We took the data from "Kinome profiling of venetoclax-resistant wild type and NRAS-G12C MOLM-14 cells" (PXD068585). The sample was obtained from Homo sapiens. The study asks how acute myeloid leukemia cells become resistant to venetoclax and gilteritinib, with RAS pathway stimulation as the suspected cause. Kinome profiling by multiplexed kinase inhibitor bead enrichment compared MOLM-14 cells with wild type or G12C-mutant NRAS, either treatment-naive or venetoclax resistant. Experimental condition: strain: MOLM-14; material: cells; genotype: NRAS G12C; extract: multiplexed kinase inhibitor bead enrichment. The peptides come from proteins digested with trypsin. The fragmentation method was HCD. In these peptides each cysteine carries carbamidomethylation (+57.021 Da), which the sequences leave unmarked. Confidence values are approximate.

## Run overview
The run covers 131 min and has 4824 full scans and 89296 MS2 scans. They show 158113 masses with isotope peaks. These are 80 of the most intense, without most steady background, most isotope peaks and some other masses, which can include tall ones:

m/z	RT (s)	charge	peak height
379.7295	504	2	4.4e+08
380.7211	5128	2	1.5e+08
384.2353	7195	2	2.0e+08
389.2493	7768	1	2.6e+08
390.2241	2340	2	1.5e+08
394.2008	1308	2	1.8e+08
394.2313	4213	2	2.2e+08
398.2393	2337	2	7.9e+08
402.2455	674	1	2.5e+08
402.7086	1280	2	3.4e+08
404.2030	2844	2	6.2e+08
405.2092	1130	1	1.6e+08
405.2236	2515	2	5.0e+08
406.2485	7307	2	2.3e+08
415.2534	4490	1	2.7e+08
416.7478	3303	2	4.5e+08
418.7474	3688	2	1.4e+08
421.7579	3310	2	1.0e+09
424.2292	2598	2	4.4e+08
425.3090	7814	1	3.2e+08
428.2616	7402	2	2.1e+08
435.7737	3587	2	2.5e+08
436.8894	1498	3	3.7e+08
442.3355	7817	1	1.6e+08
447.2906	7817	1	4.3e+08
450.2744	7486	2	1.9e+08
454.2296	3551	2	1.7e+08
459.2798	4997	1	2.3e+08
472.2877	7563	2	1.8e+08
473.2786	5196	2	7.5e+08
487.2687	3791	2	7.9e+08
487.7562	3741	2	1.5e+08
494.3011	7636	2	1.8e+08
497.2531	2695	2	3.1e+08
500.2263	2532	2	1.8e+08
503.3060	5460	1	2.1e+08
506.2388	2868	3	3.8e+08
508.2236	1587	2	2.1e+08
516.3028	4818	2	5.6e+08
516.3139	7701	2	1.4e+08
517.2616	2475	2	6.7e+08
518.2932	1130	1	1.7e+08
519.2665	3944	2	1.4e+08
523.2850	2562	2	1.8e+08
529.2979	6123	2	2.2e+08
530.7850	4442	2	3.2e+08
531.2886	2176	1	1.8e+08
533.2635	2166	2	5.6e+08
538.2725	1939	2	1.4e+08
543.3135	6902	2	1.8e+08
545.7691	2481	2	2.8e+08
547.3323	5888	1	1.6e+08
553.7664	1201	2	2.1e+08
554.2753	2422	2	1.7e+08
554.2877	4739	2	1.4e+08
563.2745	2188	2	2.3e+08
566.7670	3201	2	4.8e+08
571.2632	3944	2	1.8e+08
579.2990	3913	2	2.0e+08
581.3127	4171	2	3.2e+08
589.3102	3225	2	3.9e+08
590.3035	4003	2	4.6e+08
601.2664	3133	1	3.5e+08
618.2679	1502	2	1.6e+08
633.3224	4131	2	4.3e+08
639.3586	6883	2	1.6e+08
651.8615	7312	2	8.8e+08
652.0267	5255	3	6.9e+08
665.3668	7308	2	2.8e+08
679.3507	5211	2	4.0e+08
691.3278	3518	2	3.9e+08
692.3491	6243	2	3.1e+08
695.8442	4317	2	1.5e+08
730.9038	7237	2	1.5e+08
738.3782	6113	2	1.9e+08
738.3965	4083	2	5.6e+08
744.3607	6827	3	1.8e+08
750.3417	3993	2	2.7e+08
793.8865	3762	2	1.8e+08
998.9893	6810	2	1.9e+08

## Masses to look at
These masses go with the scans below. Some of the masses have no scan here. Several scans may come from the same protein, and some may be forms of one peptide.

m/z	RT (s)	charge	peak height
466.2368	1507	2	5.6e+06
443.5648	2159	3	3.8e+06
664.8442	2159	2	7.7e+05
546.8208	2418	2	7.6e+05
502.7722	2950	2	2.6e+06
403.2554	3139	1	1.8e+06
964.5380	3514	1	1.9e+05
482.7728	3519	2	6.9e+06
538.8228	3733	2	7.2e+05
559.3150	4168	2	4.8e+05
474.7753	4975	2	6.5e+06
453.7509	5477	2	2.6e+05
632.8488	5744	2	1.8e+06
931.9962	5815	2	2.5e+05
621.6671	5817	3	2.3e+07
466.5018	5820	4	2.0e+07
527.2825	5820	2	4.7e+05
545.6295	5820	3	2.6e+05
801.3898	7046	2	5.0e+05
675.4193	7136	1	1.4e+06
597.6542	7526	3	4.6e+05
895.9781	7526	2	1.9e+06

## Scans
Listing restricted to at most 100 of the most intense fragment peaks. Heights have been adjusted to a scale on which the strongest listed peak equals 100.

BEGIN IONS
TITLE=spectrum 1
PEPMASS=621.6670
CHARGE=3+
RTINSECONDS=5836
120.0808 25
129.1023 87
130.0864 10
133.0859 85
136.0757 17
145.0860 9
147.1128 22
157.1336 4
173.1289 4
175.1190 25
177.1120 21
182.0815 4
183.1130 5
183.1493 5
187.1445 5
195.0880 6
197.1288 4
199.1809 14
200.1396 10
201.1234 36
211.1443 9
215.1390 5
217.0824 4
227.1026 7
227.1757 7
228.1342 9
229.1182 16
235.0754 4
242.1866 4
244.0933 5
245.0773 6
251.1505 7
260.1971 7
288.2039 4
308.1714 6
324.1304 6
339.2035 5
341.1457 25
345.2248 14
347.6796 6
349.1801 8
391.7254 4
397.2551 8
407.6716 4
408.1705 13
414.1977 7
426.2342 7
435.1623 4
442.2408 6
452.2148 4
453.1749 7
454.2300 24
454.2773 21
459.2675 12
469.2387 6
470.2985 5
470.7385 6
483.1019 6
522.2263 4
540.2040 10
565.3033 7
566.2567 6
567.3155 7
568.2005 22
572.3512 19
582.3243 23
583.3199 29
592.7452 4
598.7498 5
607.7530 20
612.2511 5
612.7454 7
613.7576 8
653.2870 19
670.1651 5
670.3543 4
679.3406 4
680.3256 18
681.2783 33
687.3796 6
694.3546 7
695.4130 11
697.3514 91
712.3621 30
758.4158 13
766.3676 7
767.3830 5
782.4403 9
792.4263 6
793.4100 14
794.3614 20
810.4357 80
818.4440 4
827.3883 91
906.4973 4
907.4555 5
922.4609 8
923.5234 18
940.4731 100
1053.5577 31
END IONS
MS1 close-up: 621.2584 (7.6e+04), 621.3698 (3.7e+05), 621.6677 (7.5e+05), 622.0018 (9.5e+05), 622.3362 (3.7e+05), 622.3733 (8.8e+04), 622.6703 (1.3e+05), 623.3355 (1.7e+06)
Possible peptides:
#1 DLKPENILLDEEGHIK 0.99
From: Ribosomal protein S6 kinase alpha-1 (RPS6KA1, Q15418) (or a close relative)
Identified fragments: y1 +K = 147.1128, y2 +I = 260.1971, y3 +H = 397.2551, y4 +G = 454.2773, y6 +EE = 712.3621, y7 +D = 827.3883, y7++ = 414.1977, y8 +L = 940.4731, y8++ = 470.7385, y9 +L = 1053.5577, b2 +DL = 229.1182, b6 = 697.3514, b6++ = 349.1801, b7 +I = 810.4357, b8 +L = 923.5234, y1-H2O = 129.1023, y1-NH3 = 130.0864, y2-H2O = 242.1866, y6-H2O = 694.3546, y6-H2O++ = 347.6796, y8-H2O = 922.4609, b3-H2O = 339.2035, b5-H2O = 565.3033, b6-H2O = 679.3406, b6-NH3 = 680.3256, b7-H2O = 792.4263, b7-NH3 = 793.4100, b8-NH3 = 906.4973, b10-H2O++ = 567.3155, a2 = 201.1234, a7 = 782.4403, int GH = 195.0880, int IL-CO = 199.1809, int NI-CO = 200.1396, int DE-CO = 217.0824, int PE = 227.1026, int IL = 227.1757, int NI = 228.1342, int EN = 244.0933, int DE = 245.0773, int HI = 251.1505, int GHI = 308.1714, int EGH = 324.1304, int PEN = 341.1457, int EEGH = 453.1749, int PENI = 454.2300, int KPEN = 469.2387

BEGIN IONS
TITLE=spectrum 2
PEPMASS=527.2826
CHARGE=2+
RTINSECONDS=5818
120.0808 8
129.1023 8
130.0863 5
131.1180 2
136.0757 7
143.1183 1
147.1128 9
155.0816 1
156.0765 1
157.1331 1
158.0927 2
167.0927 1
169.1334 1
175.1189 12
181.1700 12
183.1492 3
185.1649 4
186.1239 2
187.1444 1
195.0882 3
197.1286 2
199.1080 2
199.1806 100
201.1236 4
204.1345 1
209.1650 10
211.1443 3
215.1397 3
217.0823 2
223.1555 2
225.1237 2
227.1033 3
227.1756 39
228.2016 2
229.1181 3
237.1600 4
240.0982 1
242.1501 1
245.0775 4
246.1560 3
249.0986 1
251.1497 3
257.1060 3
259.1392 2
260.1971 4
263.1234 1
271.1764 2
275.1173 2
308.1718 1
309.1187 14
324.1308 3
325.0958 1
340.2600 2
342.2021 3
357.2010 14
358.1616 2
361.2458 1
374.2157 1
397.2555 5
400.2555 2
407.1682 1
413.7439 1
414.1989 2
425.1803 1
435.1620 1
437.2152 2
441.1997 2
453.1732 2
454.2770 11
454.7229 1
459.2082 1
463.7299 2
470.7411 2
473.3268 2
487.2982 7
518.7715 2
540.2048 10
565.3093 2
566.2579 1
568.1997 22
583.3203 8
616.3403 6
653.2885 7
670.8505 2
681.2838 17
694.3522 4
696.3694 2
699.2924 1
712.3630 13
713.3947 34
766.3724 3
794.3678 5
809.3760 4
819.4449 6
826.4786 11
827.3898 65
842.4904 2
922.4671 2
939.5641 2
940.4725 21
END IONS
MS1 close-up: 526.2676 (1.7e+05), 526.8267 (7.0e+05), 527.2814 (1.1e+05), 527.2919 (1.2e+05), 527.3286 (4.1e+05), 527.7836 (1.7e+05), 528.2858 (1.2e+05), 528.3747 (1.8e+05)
Compared with scan 1, the neutral mass is about 809.43 Da lighter. Shared peaks include scan 1's y2, y3, y4, y6, y7, y7++, y8 and y8++.
Possible peptides:
#1 LLDEEGHIK 0.99
From: Ribosomal protein S6 kinase alpha-1 (RPS6KA1, Q15418) (or a close relative)
Identified fragments: y1 +K = 147.1128, y2 +I = 260.1971, y3 +H = 397.2555, y4 +G = 454.2770, y5 +E = 583.3203, y6 +E = 712.3630, y7 +D = 827.3898, y7++ = 414.1989, y8 +L = 940.4725, y8++ = 470.7411, b2 +LL = 227.1756, b3 +D = 342.2021, b7 = 794.3678, y1-H2O = 129.1023, y1-NH3 = 130.0863, y5-H2O = 565.3093, y6-H2O = 694.3522, y7-H2O = 809.3760, y8-H2O = 922.4671, b2-H2O = 209.1650, a2 = 199.1806, a7 = 766.3724, prec-NH3++ = 518.7715, int GH-CO = 167.0927, int GH = 195.0882, int LD-CO = 201.1236, int DE-CO = 217.0823, int HI-CO = 223.1555, int LD = 229.1181, int DE = 245.0775, int HI = 251.1497, int GHI = 308.1718, int EGH = 324.1308, int LDE = 358.1616, int EGHI = 437.2152, int EEGH = 453.1732

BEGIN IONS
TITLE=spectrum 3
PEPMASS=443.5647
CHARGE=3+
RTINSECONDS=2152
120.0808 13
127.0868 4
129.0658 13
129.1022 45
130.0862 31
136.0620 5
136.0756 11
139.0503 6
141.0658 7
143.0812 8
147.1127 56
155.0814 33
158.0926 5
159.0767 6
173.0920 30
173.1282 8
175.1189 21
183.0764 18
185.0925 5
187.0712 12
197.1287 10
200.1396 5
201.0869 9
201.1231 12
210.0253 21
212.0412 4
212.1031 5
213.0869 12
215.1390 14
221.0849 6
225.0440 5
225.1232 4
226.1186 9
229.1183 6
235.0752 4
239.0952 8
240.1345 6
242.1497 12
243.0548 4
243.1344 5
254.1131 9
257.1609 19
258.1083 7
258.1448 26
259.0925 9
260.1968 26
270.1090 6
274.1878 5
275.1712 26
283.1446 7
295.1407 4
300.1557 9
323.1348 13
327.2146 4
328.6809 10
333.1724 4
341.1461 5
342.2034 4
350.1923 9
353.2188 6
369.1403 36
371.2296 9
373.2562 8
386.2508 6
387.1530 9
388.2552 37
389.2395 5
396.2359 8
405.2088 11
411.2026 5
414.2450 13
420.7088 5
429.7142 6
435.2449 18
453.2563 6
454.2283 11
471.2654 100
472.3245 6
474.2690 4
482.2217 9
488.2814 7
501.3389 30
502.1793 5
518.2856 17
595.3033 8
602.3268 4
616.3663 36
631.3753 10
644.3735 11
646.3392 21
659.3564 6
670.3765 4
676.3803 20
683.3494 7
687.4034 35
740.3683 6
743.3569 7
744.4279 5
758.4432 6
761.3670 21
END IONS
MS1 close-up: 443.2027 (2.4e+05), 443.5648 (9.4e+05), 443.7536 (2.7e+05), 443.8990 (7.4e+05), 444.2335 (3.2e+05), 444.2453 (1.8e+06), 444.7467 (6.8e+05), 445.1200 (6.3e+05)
Possible peptides:
#1 RLGSGPDGAEEIK 0.99
From: Ribosomal protein S6 kinase alpha-1 (RPS6KA1, Q15418)
Identified fragments: y1 +K = 147.1127, y2 +I = 260.1968, y3 +E = 389.2395, y4 +E = 518.2856, y6 +GA = 646.3392, y7 +D = 761.3670, y8++ +P = 429.7142, b3 +RLG = 327.2146, b4 +S = 414.2450, b5 +G = 471.2654, b7 +PD = 683.3494, b8 +G = 740.3683, y1-H2O = 129.1022, y1-NH3 = 130.0862, y3-H2O = 371.2296, y7-H2O = 743.3569, y8-H2O++ = 420.7088, b2-NH3++ = 127.0868, b4-H2O = 396.2359, b5-H2O = 453.2563, b7-H2O++ = 333.1724, a4 = 386.2508, int LGS-H2O = 240.1345, int GAE = 258.1083, int LGS = 258.1448, int GPD = 270.1090, int PDGA = 341.1461, int GAEE = 387.1530

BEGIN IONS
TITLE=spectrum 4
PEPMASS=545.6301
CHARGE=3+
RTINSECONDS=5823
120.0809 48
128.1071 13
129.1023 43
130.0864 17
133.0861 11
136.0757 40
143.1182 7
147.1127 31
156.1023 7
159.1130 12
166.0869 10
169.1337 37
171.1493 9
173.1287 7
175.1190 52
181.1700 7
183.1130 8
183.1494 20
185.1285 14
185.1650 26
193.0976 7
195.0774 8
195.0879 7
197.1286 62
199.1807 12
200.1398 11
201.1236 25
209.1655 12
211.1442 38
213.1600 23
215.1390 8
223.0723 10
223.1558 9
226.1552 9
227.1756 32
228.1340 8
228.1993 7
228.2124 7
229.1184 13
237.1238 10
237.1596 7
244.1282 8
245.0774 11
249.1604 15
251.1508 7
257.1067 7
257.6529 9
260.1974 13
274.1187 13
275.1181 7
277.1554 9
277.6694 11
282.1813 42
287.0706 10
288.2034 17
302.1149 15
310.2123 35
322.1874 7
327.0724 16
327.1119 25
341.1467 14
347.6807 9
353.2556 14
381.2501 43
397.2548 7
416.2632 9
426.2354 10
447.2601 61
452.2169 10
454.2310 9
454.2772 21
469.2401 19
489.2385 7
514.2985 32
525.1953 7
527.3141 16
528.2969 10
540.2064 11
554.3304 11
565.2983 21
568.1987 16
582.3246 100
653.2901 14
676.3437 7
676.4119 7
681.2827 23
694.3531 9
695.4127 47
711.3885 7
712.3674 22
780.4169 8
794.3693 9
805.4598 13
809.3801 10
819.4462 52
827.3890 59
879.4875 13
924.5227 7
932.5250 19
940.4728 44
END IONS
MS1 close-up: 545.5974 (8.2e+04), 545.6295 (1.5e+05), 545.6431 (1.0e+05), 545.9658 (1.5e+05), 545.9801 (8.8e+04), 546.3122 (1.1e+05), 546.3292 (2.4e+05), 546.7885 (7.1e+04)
Against scan 1, this peptide measures about 228.11 Da lighter. Recurring here: that scan's y1, y2, y3, y4, y6, y7 and y8. Shifted by that mass: that scan's b6 to 469.2401 (b4 here), b7 to 582.3246 (b5 here), b8 to 695.4127 (b6 here).
Possible peptides:
#1 KPENILLDEEGHIK 0.99
From: Ribosomal protein S6 kinase alpha-1 (RPS6KA1, Q15418) (or a close relative)
Identified fragments: y1 +K = 147.1127, y2 +I = 260.1974, y3 +H = 397.2548, y4 +G = 454.2772, y6 +EE = 712.3674, y7 +D = 827.3890, y8 +L = 940.4728, b2 +KP = 226.1552, b4 +EN = 469.2401, b5 +I = 582.3246, b6 +L = 695.4127, y1-H2O = 129.1023, y1-NH3 = 130.0864, y6-H2O = 694.3531, y6-H2O++ = 347.6807, y7-H2O = 809.3801, b4-NH3 = 452.2169, b5-NH3 = 565.2983, a5 = 554.3304, int PEN = 341.1467, int PENI = 454.2310

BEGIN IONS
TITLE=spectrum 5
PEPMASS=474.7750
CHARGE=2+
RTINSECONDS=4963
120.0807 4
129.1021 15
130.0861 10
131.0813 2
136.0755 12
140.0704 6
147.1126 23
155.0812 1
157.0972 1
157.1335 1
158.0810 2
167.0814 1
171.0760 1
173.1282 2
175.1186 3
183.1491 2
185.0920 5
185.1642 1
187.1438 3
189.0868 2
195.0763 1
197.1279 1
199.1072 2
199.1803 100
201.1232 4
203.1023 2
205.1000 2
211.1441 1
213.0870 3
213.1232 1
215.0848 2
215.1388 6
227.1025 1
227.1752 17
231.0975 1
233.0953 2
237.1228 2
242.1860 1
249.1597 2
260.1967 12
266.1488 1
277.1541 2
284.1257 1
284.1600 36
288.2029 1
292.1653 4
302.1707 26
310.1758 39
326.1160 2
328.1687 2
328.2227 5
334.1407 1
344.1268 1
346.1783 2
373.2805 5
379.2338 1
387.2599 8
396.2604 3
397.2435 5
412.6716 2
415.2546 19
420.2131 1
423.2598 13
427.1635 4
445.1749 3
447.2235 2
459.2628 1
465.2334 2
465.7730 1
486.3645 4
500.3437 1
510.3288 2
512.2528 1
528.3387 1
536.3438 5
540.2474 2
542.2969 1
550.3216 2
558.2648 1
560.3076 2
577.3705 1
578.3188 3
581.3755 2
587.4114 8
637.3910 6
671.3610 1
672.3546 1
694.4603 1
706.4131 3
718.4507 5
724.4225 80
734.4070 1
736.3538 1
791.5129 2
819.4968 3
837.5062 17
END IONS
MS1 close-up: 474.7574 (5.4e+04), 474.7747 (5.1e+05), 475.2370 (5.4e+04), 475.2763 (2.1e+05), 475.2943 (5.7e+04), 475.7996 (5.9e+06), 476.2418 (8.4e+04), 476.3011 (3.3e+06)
Possible peptides:
#1 ETMTLILK 0.90
From: Ribosomal protein S6 kinase alpha-1 (RPS6KA1, Q15418)
Identified fragments: y1 +K = 147.1126, y2 +L = 260.1967, y3 +I = 373.2805, y4 +L = 486.3645, y5 +T = 587.4114, y6 +M = 718.4507, y7 +T = 819.4968, b2 +ET = 231.0975, y1-H2O = 129.1021, y1-NH3 = 130.0861, y2-H2O = 242.1860, b2-H2O = 213.0870, b3-H2O = 344.1268, b4-H2O = 445.1749, a2 = 203.1023, a3 = 334.1407, prec-H2O++ = 465.7730

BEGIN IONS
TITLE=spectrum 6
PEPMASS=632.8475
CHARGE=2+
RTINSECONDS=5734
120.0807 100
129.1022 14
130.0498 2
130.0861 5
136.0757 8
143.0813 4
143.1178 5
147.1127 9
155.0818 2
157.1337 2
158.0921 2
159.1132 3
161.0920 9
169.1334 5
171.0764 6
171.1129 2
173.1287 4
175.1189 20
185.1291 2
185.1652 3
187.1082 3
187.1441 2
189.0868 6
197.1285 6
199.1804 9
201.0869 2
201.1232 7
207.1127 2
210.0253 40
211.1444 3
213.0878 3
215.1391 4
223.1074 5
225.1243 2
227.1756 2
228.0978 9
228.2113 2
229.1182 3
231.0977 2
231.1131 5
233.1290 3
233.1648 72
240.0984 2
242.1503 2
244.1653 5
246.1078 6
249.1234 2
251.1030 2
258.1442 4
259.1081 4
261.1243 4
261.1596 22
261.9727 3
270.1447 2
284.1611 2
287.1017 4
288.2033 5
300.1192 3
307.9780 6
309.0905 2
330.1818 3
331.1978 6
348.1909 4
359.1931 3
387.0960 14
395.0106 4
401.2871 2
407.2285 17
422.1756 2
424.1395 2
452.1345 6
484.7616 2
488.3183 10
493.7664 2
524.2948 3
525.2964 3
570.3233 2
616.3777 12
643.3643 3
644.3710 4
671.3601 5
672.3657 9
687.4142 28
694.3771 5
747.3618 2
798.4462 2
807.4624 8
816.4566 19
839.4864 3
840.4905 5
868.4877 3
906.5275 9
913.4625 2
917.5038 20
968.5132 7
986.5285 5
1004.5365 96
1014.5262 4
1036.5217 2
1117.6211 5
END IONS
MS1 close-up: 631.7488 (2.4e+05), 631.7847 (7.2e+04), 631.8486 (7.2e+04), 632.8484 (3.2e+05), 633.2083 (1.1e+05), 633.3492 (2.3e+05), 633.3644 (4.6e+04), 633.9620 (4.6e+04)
Possible peptides:
#1 FLSTEAQSLLR 0.99
From: Ribosomal protein S6 kinase alpha-1 (RPS6KA1, Q15418)
Identified fragments: y1 +R = 175.1189, y2 +L = 288.2033, y3 +L = 401.2871, y4 +S = 488.3183, y5 +Q = 616.3777, y6 +A = 687.4142, y7 +E = 816.4566, y8 +T = 917.5038, y9 +S = 1004.5365, y10 +L = 1117.6211, b2 +FL = 261.1596, b3 +S = 348.1909, y1-NH3 = 158.0921, y7-H2O = 798.4462, y9-H2O = 986.5285, y9-H2O++ = 493.7664, b3-H2O = 330.1818, a2 = 233.1648, int ST-CO = 161.0920, int ST-H2O = 171.0764, int LS-CO = 173.1287, int ST = 189.0868, int LL-CO = 199.1804, int EA = 201.0869, int LS = 201.1232, int TE-H2O = 213.0878, int LL = 227.1756, int TE = 231.0977, immonium F = 120.0807

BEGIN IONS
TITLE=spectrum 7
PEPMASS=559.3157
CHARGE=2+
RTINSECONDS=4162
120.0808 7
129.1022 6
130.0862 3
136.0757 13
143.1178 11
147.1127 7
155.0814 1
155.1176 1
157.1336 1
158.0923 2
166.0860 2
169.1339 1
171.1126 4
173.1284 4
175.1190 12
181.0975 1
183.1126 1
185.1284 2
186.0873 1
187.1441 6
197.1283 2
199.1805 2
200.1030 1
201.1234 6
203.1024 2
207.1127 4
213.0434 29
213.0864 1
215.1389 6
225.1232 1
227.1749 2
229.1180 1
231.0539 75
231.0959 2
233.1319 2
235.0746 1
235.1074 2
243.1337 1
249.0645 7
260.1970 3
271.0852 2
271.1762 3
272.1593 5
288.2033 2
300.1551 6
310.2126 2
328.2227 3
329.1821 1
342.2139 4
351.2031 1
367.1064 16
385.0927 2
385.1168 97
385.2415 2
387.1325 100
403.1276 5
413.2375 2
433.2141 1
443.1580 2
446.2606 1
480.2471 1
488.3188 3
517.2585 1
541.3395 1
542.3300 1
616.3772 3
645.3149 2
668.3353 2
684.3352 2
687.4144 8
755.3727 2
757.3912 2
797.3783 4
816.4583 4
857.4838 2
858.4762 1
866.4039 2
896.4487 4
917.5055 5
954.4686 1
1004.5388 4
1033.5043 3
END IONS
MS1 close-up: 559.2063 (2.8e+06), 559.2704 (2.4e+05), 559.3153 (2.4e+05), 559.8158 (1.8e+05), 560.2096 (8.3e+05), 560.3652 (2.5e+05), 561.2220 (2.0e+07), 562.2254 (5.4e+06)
Against scan 6, the neutral mass is about 147.06 Da lighter. The peaks in common include that scan's y1, y2, y4, y5, y6, y7, y8 and y9. Moved by the same mass: that scan's b3 to 201.1234 (b2 here).
Possible peptides:
#1 LSTEAQSLLR 0.90
From: Ribosomal protein S6 kinase alpha-1 (RPS6KA1, Q15418)
Identified fragments: y1 +R = 175.1190, y2 +L = 288.2033, y4 +SL = 488.3188, y5 +Q = 616.3772, y6 +A = 687.4144, y7 +E = 816.4583, y8 +T = 917.5055, y9 +S = 1004.5388, b2 +LS = 201.1234, y1-NH3 = 158.0923, y2-NH3 = 271.1762, b2-H2O = 183.1126, a2 = 173.1284

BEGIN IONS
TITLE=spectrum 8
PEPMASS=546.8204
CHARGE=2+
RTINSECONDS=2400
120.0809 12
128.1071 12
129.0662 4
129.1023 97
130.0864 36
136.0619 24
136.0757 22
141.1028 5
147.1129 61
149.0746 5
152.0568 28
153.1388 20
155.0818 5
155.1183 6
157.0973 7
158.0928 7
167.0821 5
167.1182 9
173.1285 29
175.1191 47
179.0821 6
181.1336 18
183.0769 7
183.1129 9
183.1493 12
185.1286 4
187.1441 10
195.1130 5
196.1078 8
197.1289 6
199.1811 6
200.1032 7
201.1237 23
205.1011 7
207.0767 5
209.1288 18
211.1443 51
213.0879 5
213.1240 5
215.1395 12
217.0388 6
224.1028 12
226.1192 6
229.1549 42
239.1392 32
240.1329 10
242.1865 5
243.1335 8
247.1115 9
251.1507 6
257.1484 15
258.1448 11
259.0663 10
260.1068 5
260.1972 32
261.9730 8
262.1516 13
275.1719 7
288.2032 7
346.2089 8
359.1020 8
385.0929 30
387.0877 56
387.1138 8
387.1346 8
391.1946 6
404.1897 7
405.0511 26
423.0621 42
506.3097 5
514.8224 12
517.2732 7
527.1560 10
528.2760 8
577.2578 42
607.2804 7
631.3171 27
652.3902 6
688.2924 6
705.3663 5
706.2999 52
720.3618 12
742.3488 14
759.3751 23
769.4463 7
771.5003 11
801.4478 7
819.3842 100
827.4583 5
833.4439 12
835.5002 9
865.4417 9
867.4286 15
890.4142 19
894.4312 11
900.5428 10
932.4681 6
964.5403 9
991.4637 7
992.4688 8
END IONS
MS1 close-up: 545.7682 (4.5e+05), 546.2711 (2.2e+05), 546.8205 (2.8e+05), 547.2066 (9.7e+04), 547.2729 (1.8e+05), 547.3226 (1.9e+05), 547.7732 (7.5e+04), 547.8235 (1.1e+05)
Possible peptides:
#1 KETM[Oxidation]TLILK 0.90
From: Ribosomal protein S6 kinase alpha-1 (RPS6KA1, Q15418)
Identified fragments: y1 +K = 147.1129, y2 +L = 260.1972, y7 = 835.5002, y8 +E = 964.5403, b2 +KE = 258.1448, b5 +TM[Oxidation]T = 607.2804, b6 +L = 720.3618, b7 +I = 833.4439, y1-H2O = 129.1023, y1-NH3 = 130.0864, y2-H2O = 242.1865, y7-CH4SO = 771.5003, y8-CH4SO = 900.5428, b2-H2O = 240.1329, b7-CH4SO = 769.4463, prec-CH4SO++ = 514.8224

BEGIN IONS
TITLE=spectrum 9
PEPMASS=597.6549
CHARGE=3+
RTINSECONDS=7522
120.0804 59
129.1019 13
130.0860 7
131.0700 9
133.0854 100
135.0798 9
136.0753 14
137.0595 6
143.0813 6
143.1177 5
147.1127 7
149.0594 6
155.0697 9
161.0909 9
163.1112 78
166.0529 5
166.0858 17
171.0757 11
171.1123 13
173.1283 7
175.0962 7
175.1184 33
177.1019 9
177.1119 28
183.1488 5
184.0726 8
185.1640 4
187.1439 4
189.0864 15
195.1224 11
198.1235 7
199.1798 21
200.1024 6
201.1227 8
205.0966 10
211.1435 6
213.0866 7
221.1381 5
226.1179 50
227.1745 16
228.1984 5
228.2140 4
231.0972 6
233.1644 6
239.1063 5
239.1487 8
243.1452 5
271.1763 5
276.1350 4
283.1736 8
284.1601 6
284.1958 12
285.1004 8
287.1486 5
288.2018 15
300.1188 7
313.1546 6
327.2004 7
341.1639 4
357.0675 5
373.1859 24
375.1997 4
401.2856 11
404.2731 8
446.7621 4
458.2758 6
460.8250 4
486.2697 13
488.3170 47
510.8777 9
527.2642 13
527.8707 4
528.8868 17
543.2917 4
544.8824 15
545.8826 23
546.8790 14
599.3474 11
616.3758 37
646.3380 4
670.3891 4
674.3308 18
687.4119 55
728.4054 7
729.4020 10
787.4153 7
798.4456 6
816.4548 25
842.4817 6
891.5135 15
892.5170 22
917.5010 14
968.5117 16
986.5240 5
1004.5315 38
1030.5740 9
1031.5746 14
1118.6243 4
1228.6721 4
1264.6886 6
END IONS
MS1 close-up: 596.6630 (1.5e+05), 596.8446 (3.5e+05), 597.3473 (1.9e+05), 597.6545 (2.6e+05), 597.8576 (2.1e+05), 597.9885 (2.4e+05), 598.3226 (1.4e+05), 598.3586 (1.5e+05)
Against scan 6, this peptide measures about 526.26 Da heavier. The peaks in common include scan 6's y2, y3, y4, y5, y6, y7, y8 and y9. Shifted by that mass: scan 6's b2 to 787.4153 (b7 here).
Possible peptides:
#1 LGMPQFLSTEAQSLLR 0.99
From: Ribosomal protein S6 kinase alpha-1 (RPS6KA1, Q15418)
Identified fragments: y1 +R = 175.1184, y2 +L = 288.2018, y3 +L = 401.2856, y4 +S = 488.3170, y5 +Q = 616.3758, y6 +A = 687.4119, y7 +E = 816.4548, y8 +T = 917.5010, y9 +S = 1004.5315, y11 +FL = 1264.6886, b2 +LG = 171.1123, b5 +MPQ = 527.2642, b6 +F = 674.3308, b7 +L = 787.4153, y2-NH3 = 271.1763, y5-NH3 = 599.3474, y6-NH3 = 670.3891, y7-H2O = 798.4456, y9-H2O = 986.5240, a2 = 143.1177, a6 = 646.3380, int PQF = 373.1859, int PQFL = 486.2697, immonium F = 120.0804

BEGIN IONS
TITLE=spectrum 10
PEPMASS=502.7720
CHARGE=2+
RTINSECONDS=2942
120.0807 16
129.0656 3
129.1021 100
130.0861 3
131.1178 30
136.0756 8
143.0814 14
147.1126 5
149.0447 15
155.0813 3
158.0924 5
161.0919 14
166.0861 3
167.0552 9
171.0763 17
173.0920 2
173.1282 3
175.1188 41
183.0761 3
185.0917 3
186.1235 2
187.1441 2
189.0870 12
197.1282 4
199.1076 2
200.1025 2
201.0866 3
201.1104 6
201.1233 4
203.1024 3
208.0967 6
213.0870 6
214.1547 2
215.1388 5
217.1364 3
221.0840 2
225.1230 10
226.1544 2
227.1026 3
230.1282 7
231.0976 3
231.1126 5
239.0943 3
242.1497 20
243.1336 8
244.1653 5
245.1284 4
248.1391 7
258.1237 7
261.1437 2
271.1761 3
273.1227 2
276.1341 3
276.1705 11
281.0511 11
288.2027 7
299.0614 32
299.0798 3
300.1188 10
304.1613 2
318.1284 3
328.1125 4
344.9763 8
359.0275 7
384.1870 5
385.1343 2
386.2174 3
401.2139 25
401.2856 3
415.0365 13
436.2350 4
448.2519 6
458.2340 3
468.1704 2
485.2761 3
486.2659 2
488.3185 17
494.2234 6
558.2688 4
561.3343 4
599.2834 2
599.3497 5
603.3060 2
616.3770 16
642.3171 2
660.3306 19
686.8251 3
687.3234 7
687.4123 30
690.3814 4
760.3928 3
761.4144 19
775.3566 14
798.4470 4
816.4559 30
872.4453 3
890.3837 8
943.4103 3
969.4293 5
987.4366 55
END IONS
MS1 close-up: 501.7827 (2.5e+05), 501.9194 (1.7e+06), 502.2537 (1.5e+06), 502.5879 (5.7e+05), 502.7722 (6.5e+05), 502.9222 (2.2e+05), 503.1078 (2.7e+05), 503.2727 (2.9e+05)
Compared with scan 7, the neutral mass is about 113.09 Da lighter. Shared peaks include scan 7's y1, y2, y4, y5, y6 and y7.
Possible peptides:
#1 STEAQSLLR 0.99
From: Ribosomal protein S6 kinase alpha-1 (RPS6KA1, Q15418)
Identified fragments: y1 +R = 175.1188, y2 +L = 288.2027, y3 +L = 401.2856, y4 +S = 488.3185, y5 +Q = 616.3770, y6 +A = 687.4123, y7 +E = 816.4559, b2 +ST = 189.0870, b3 +E = 318.1284, y1-NH3 = 158.0924, y2-NH3 = 271.1761, y5-NH3 = 599.3497, y7-H2O = 798.4470, b2-H2O = 171.0763, b3-H2O = 300.1188, a2 = 161.0919

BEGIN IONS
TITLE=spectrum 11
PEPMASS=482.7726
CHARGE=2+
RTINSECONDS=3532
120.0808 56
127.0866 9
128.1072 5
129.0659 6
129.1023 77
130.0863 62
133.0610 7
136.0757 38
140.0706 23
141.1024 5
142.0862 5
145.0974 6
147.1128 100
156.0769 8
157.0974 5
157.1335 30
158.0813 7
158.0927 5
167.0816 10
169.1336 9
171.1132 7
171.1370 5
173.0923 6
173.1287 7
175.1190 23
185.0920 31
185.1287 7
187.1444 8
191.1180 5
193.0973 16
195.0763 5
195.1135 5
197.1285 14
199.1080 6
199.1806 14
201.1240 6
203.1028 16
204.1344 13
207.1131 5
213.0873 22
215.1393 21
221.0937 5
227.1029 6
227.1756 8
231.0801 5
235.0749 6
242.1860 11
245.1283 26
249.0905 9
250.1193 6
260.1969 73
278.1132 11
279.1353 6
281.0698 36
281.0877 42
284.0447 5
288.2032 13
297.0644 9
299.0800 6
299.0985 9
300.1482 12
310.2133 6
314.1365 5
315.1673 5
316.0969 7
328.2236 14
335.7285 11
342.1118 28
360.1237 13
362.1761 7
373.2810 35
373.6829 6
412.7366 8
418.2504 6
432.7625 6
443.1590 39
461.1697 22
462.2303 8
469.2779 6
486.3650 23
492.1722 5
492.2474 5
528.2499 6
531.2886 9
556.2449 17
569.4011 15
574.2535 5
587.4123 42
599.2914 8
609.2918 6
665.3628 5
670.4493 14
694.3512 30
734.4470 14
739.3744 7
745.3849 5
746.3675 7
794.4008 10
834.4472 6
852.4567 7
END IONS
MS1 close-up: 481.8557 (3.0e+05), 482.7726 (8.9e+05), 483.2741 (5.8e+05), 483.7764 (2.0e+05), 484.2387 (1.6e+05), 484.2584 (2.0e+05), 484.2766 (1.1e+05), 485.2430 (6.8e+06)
Relative to scan 5, the neutral mass is about 16.00 Da heavier. Recurring here: scan 5's y1, y2, y3, y4 and y5. Shifted by that mass: that scan's y6 to 734.4470.
Possible peptides:
#1 ETM[Oxidation]TLILK 0.99
From: Ribosomal protein S6 kinase alpha-1 (RPS6KA1, Q15418)
Identified fragments: y1 +K = 147.1128, y2 +L = 260.1969, y3 +I = 373.2810, y4 +L = 486.3650, y5 +T = 587.4123, y6 +M[Oxidation] = 734.4470, y7++ +T = 418.2504, y1-H2O = 129.1023, y1-NH3 = 130.0863, y2-H2O = 242.1860, y5-H2O = 569.4011, y6-CH4SO = 670.4493, b2-H2O = 213.0873, b3-CH4SO = 314.1365, b3-H2O = 360.1237, b4-H2O = 461.1697, b5-H2O = 574.2535, a2 = 203.1028, int TLI-H2O = 310.2133, int TLI = 328.2236, int M[Oxidation]TL = 362.1761

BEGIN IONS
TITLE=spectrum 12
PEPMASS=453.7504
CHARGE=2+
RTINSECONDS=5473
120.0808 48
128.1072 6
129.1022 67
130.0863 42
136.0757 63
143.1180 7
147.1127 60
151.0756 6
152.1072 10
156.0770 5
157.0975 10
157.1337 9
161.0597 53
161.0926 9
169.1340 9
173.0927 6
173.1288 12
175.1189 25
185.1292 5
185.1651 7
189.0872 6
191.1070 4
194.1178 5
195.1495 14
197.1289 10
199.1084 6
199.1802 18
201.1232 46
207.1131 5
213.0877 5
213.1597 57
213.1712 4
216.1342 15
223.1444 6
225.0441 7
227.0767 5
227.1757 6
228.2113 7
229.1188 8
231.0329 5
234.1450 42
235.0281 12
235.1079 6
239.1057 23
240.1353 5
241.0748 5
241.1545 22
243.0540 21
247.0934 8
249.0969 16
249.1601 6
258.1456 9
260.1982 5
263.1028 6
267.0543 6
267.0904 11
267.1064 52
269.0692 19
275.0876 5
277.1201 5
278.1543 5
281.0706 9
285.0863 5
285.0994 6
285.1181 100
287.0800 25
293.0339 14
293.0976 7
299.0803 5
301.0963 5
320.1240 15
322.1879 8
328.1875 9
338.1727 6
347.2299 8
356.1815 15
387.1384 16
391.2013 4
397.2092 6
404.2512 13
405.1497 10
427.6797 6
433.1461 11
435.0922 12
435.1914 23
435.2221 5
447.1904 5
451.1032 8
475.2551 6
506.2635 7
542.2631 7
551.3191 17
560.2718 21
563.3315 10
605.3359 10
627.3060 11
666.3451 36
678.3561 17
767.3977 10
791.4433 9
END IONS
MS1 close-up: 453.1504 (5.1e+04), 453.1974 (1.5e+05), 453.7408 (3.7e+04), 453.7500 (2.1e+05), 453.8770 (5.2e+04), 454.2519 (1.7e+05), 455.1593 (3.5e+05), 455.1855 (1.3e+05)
Possible peptides:
#1 [Delta:H(2)C(2)]-LTDFGLSK 0.45
#2 [Delta:H(2)C(2)]-ITDFGLSK 0.45
From: Ribosomal protein S6 kinase alpha-1 (RPS6KA1, Q15418) (or a close relative)
Identified fragments under the best match: y1 +K = 147.1127, y2 +S = 234.1450, y3 +L = 347.2299, y4 +G = 404.2512, y5 +F = 551.3191, y6 +D = 666.3451, y7 +T = 767.3977, b2 +[Delta:H(2)C(2)]-LT = 241.1545, b3 +D = 356.1815, b5 +FG = 560.2718, y1-H2O = 129.1022, y1-NH3 = 130.0863, y2-H2O = 216.1342, y4-NH3++ = 194.1178, b2-H2O = 223.1444, b3-H2O = 338.1727, b5-H2O = 542.2631, a2 = 213.1597, a3 = 328.1875, int GLS-H2O = 240.1353, int GLS = 258.1456, int DFG = 320.1240, immonium F = 120.0808

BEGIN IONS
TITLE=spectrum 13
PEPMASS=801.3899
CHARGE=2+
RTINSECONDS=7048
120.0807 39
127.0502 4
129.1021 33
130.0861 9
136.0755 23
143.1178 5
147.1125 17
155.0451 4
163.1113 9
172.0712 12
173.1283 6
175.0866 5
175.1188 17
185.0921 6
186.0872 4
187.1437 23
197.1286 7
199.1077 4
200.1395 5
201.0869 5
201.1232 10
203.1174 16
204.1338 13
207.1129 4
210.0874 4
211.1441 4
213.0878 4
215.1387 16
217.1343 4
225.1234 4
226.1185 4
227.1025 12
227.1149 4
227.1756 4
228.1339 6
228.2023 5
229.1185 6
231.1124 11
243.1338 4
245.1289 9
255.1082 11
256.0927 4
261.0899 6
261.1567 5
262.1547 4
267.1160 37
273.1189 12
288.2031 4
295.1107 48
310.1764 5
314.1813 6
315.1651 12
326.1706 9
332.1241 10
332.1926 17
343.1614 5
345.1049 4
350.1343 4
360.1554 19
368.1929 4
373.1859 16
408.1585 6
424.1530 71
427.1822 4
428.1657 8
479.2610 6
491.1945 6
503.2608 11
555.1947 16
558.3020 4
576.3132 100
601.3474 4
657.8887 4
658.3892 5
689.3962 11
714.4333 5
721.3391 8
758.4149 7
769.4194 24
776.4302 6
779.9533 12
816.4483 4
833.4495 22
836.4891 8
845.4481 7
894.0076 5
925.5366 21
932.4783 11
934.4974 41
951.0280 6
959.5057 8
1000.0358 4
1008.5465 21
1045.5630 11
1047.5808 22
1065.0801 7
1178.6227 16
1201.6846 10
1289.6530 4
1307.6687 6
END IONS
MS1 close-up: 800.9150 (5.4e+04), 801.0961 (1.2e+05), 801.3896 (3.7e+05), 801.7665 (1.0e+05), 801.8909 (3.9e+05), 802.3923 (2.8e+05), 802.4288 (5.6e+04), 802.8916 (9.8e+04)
Possible peptides:
#1 M[Oxidation]FEMLTGSLPFQGK 0.99
From: Ribosomal protein S6 kinase alpha-1 (RPS6KA1, Q15418) (or a close relative)
Identified fragments: y1 +K = 147.1125, y2 +G = 204.1338, y3 +Q = 332.1926, y4 +F = 479.2610, y5 +P = 576.3132, y6 +L = 689.3962, y7 +S = 776.4302, y8 +G = 833.4495, y9 +T = 934.4974, y10 +L = 1047.5808, y11 +M = 1178.6227, y12 +E = 1307.6687, b2 +M[Oxidation]F = 295.1107, b3 +E = 424.1530, b4 +M = 555.1947, y1-H2O = 129.1021, y1-NH3 = 130.0861, y3-H2O = 314.1813, y3-NH3 = 315.1651, y7-H2O = 758.4149, y12-H2O = 1289.6530, b2-CH4SO = 231.1124, b3-CH4SO = 360.1554, b4-CH4SO = 491.1945, a2 = 267.1160, int SL-CO = 173.1283, int QG = 186.0872, int LT-CO = 187.1437, int LT-H2O = 197.1286, int SL = 201.1232, int LP = 211.1441, int LT = 215.1387, int PF-CO = 217.1343, int PF = 245.1289, int EM = 261.0899, int PFQ = 373.1859, int FEM = 408.1585, immonium F = 120.0807

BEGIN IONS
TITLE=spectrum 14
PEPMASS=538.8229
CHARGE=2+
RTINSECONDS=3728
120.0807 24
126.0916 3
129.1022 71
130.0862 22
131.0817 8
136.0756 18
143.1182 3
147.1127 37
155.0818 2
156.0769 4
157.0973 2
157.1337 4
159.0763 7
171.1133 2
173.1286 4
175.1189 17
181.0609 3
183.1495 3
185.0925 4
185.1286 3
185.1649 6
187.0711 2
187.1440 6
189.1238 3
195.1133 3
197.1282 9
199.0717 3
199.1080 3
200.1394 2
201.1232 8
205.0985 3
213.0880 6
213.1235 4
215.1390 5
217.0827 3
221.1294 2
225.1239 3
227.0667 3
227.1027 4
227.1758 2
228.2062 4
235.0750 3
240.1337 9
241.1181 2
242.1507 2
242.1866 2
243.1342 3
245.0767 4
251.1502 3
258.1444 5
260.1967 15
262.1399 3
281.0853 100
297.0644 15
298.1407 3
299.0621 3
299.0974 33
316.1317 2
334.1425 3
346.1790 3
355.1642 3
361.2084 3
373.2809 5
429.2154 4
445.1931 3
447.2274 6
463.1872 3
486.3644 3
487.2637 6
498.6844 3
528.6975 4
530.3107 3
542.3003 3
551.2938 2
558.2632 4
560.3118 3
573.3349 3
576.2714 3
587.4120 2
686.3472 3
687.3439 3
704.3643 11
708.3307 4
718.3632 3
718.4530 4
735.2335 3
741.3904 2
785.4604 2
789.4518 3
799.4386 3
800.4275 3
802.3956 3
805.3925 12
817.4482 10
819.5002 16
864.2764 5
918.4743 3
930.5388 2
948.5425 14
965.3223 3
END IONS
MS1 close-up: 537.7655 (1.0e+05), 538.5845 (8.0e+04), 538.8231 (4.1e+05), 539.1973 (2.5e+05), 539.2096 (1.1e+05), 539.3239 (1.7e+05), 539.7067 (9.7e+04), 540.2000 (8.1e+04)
Against scan 8, this peptide measures about 15.99 Da lighter. Recurring here: scan 8's b2, y1 and y2. Shifted by that mass: that scan's b6 to 704.3643, b7 to 817.4482, y7 to 819.5002, y8 to 948.5425.
Possible peptides:
#1 KETMTLILK 0.99
From: Ribosomal protein S6 kinase alpha-1 (RPS6KA1, Q15418)
Identified fragments: y1 +K = 147.1127, y2 +L = 260.1967, y3 +I = 373.2809, y4 +L = 486.3644, y5 +T = 587.4120, y6 +M = 718.4530, y7 +T = 819.5002, y8 +E = 948.5425, b2 +KE = 258.1444, b6 = 704.3643, b7 +I = 817.4482, b8 +L = 930.5388, y1-H2O = 129.1022, y1-NH3 = 130.0862, y2-H2O = 242.1866, b2-H2O = 240.1337, b2-NH3 = 241.1181, b6-H2O = 686.3472, b6-NH3 = 687.3439, b7-H2O = 799.4386, b7-NH3 = 800.4275, a7 = 789.4518, prec-NH3++ = 530.3107, int TMT-H2O = 316.1317, int TMT = 334.1425, int MTL = 346.1790, int TMTL = 447.2274, int ETMT = 463.1872

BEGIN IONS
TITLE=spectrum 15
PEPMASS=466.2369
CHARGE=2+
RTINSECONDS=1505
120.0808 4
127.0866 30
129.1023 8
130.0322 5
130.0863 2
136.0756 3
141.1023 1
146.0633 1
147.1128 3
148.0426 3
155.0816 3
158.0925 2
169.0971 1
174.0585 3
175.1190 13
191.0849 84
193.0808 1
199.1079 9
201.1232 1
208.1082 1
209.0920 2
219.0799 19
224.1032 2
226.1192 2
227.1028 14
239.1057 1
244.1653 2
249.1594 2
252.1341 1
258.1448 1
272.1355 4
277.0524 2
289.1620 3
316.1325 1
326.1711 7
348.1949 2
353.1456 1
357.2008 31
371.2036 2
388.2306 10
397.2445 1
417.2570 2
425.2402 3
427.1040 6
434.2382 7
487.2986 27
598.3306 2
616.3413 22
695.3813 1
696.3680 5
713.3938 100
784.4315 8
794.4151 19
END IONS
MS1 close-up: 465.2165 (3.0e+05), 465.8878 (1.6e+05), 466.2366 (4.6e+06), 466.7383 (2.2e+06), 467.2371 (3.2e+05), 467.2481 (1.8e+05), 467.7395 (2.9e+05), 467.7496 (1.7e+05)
Possible peptides:
#1 M[Oxidation]APEVVNR 0.99
From: Ribosomal protein S6 kinase alpha-1 (RPS6KA1, Q15418) (or a close relative)
Identified fragments: y1 +R = 175.1190, y2 +N = 289.1620, y3 +V = 388.2306, y4 +V = 487.2986, y5 +E = 616.3413, y6 +P = 713.3938, y6++ = 357.2008, y7 +A = 784.4315, b2 +M[Oxidation]A = 219.0799, b3 +P = 316.1325, y1-NH3 = 158.0925, y2-NH3 = 272.1355, y3-NH3 = 371.2036, y5-H2O = 598.3306, y6-H2O = 695.3813, y6-NH3 = 696.3680, y6-H2O++ = 348.1949, b2-CH4SO = 155.0816, b3-CH4SO = 252.1341, a2 = 191.0849, prec-CH4SO++ = 434.2382, int AP-CO = 141.1023, int AP = 169.0971, int PE-CO = 199.1079, int PE-H2O = 209.0920, int PE = 227.1028, int PEV = 326.1711, int PEVV = 425.2402

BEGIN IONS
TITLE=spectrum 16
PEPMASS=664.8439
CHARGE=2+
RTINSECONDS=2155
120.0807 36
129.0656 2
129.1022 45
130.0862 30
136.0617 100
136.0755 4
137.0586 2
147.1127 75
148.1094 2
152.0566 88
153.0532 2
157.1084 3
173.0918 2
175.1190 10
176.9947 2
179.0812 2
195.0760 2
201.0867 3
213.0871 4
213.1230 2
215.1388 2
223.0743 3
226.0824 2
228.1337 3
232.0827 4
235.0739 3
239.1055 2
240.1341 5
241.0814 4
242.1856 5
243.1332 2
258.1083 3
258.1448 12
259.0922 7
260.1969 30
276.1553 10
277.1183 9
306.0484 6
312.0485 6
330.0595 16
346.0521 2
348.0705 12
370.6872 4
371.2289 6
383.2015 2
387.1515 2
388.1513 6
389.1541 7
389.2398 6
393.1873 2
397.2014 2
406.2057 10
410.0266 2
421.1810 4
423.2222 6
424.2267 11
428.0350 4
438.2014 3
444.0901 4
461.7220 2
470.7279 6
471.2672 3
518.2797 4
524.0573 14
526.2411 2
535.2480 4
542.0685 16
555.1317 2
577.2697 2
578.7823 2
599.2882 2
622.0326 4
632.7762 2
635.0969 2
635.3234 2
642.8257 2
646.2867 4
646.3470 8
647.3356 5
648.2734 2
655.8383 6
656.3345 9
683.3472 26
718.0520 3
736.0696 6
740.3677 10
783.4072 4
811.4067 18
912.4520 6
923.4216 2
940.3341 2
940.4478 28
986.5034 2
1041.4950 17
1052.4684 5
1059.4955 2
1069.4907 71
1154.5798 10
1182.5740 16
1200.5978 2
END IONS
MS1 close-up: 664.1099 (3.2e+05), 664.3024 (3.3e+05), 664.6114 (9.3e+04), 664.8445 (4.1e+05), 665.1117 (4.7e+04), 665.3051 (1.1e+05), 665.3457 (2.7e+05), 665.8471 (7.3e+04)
Same neutral mass as scan 3, at another charge and at about the same time. The peaks in common include scan 3's b5, b7, b8, y1, y2, y3 and y4.
Possible peptides:
#1 RLGSGPDGAEEIK 0.99
From: Ribosomal protein S6 kinase alpha-1 (RPS6KA1, Q15418)
Identified fragments: y1 +K = 147.1127, y2 +I = 260.1969, y3 +E = 389.2398, y4 +E = 518.2797, y11 = 1059.4955, b5 = 471.2672, b7 +PD = 683.3472, b8 +G = 740.3677, b8++ = 370.6872, b9 +A = 811.4067, b9++ = 406.2057, b10 +E = 940.4478, b10++ = 470.7279, b11 +E = 1069.4907, b11++ = 535.2480, b12 +I = 1182.5740, y1-H2O = 129.1022, y1-NH3 = 130.0862, y2-H2O = 242.1856, y3-H2O = 371.2289, b9-H2O++ = 397.2014, b10-NH3 = 923.4216, b10-H2O++ = 461.7220, b11-NH3 = 1052.4684, b11-H2O++ = 526.2411, a9 = 783.4072, a10 = 912.4520, a11 = 1041.4950, a12 = 1154.5798, prec-H2O++ = 655.8383, prec-NH3++ = 656.3345, int GA = 129.0656, int AE-CO = 173.0918, int AE = 201.0867, int PD = 213.0871, int EI-CO = 215.1388, int LGS-H2O = 240.1341, int EE-H2O = 241.0814, int EI = 243.1332, int GAE = 258.1083, int LGS = 258.1448, int EE = 259.0922, int GAEE = 387.1515

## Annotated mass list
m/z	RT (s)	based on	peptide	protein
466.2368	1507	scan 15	M[Oxidation]APEVVNR	RPS6KA1 (or a close relative)
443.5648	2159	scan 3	RLGSGPDGAEEIK	RPS6KA1
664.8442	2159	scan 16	RLGSGPDGAEEIK	RPS6KA1
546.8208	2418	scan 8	KETM[Oxidation]TLILK	RPS6KA1
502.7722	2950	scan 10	STEAQSLLR	RPS6KA1
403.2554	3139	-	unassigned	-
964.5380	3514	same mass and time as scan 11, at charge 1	ETM[Oxidation]TLILK	RPS6KA1
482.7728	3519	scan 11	ETM[Oxidation]TLILK	RPS6KA1
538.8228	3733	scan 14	KETMTLILK	RPS6KA1
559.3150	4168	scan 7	LSTEAQSLLR	RPS6KA1
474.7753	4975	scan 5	ETMTLILK	RPS6KA1
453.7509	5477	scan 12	[Delta:H(2)C(2)]-LTDFGLSK (I or L uncertain)	RPS6KA1 (or a close relative)
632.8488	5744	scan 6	FLSTEAQSLLR	RPS6KA1
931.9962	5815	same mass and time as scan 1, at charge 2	DLKPENILLDEEGHIK	RPS6KA1 (or a close relative)
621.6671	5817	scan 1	DLKPENILLDEEGHIK	RPS6KA1 (or a close relative)
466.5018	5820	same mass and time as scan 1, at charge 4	DLKPENILLDEEGHIK	RPS6KA1 (or a close relative)
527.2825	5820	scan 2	LLDEEGHIK	RPS6KA1 (or a close relative)
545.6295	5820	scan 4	KPENILLDEEGHIK	RPS6KA1 (or a close relative)
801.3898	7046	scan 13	M[Oxidation]FEMLTGSLPFQGK	RPS6KA1 (or a close relative)
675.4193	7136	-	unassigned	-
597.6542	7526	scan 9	LGMPQFLSTEAQSLLR	RPS6KA1
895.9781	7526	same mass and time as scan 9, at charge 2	LGMPQFLSTEAQSLLR	RPS6KA1

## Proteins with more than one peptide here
- Scans 1, 2, 3, 4, 5, 6, 7, 8, 9, 10, 11, 12, 13, 14, 15 and 16: 13 peptides of Ribosomal protein S6 kinase alpha-1 (RPS6KA1, Q15418). These scans cover residues 187-210, 229-236, 252-265, 268-276, 279-294 and 304-316 of its 735 residues. 6 of the peptides could also come from a close relative.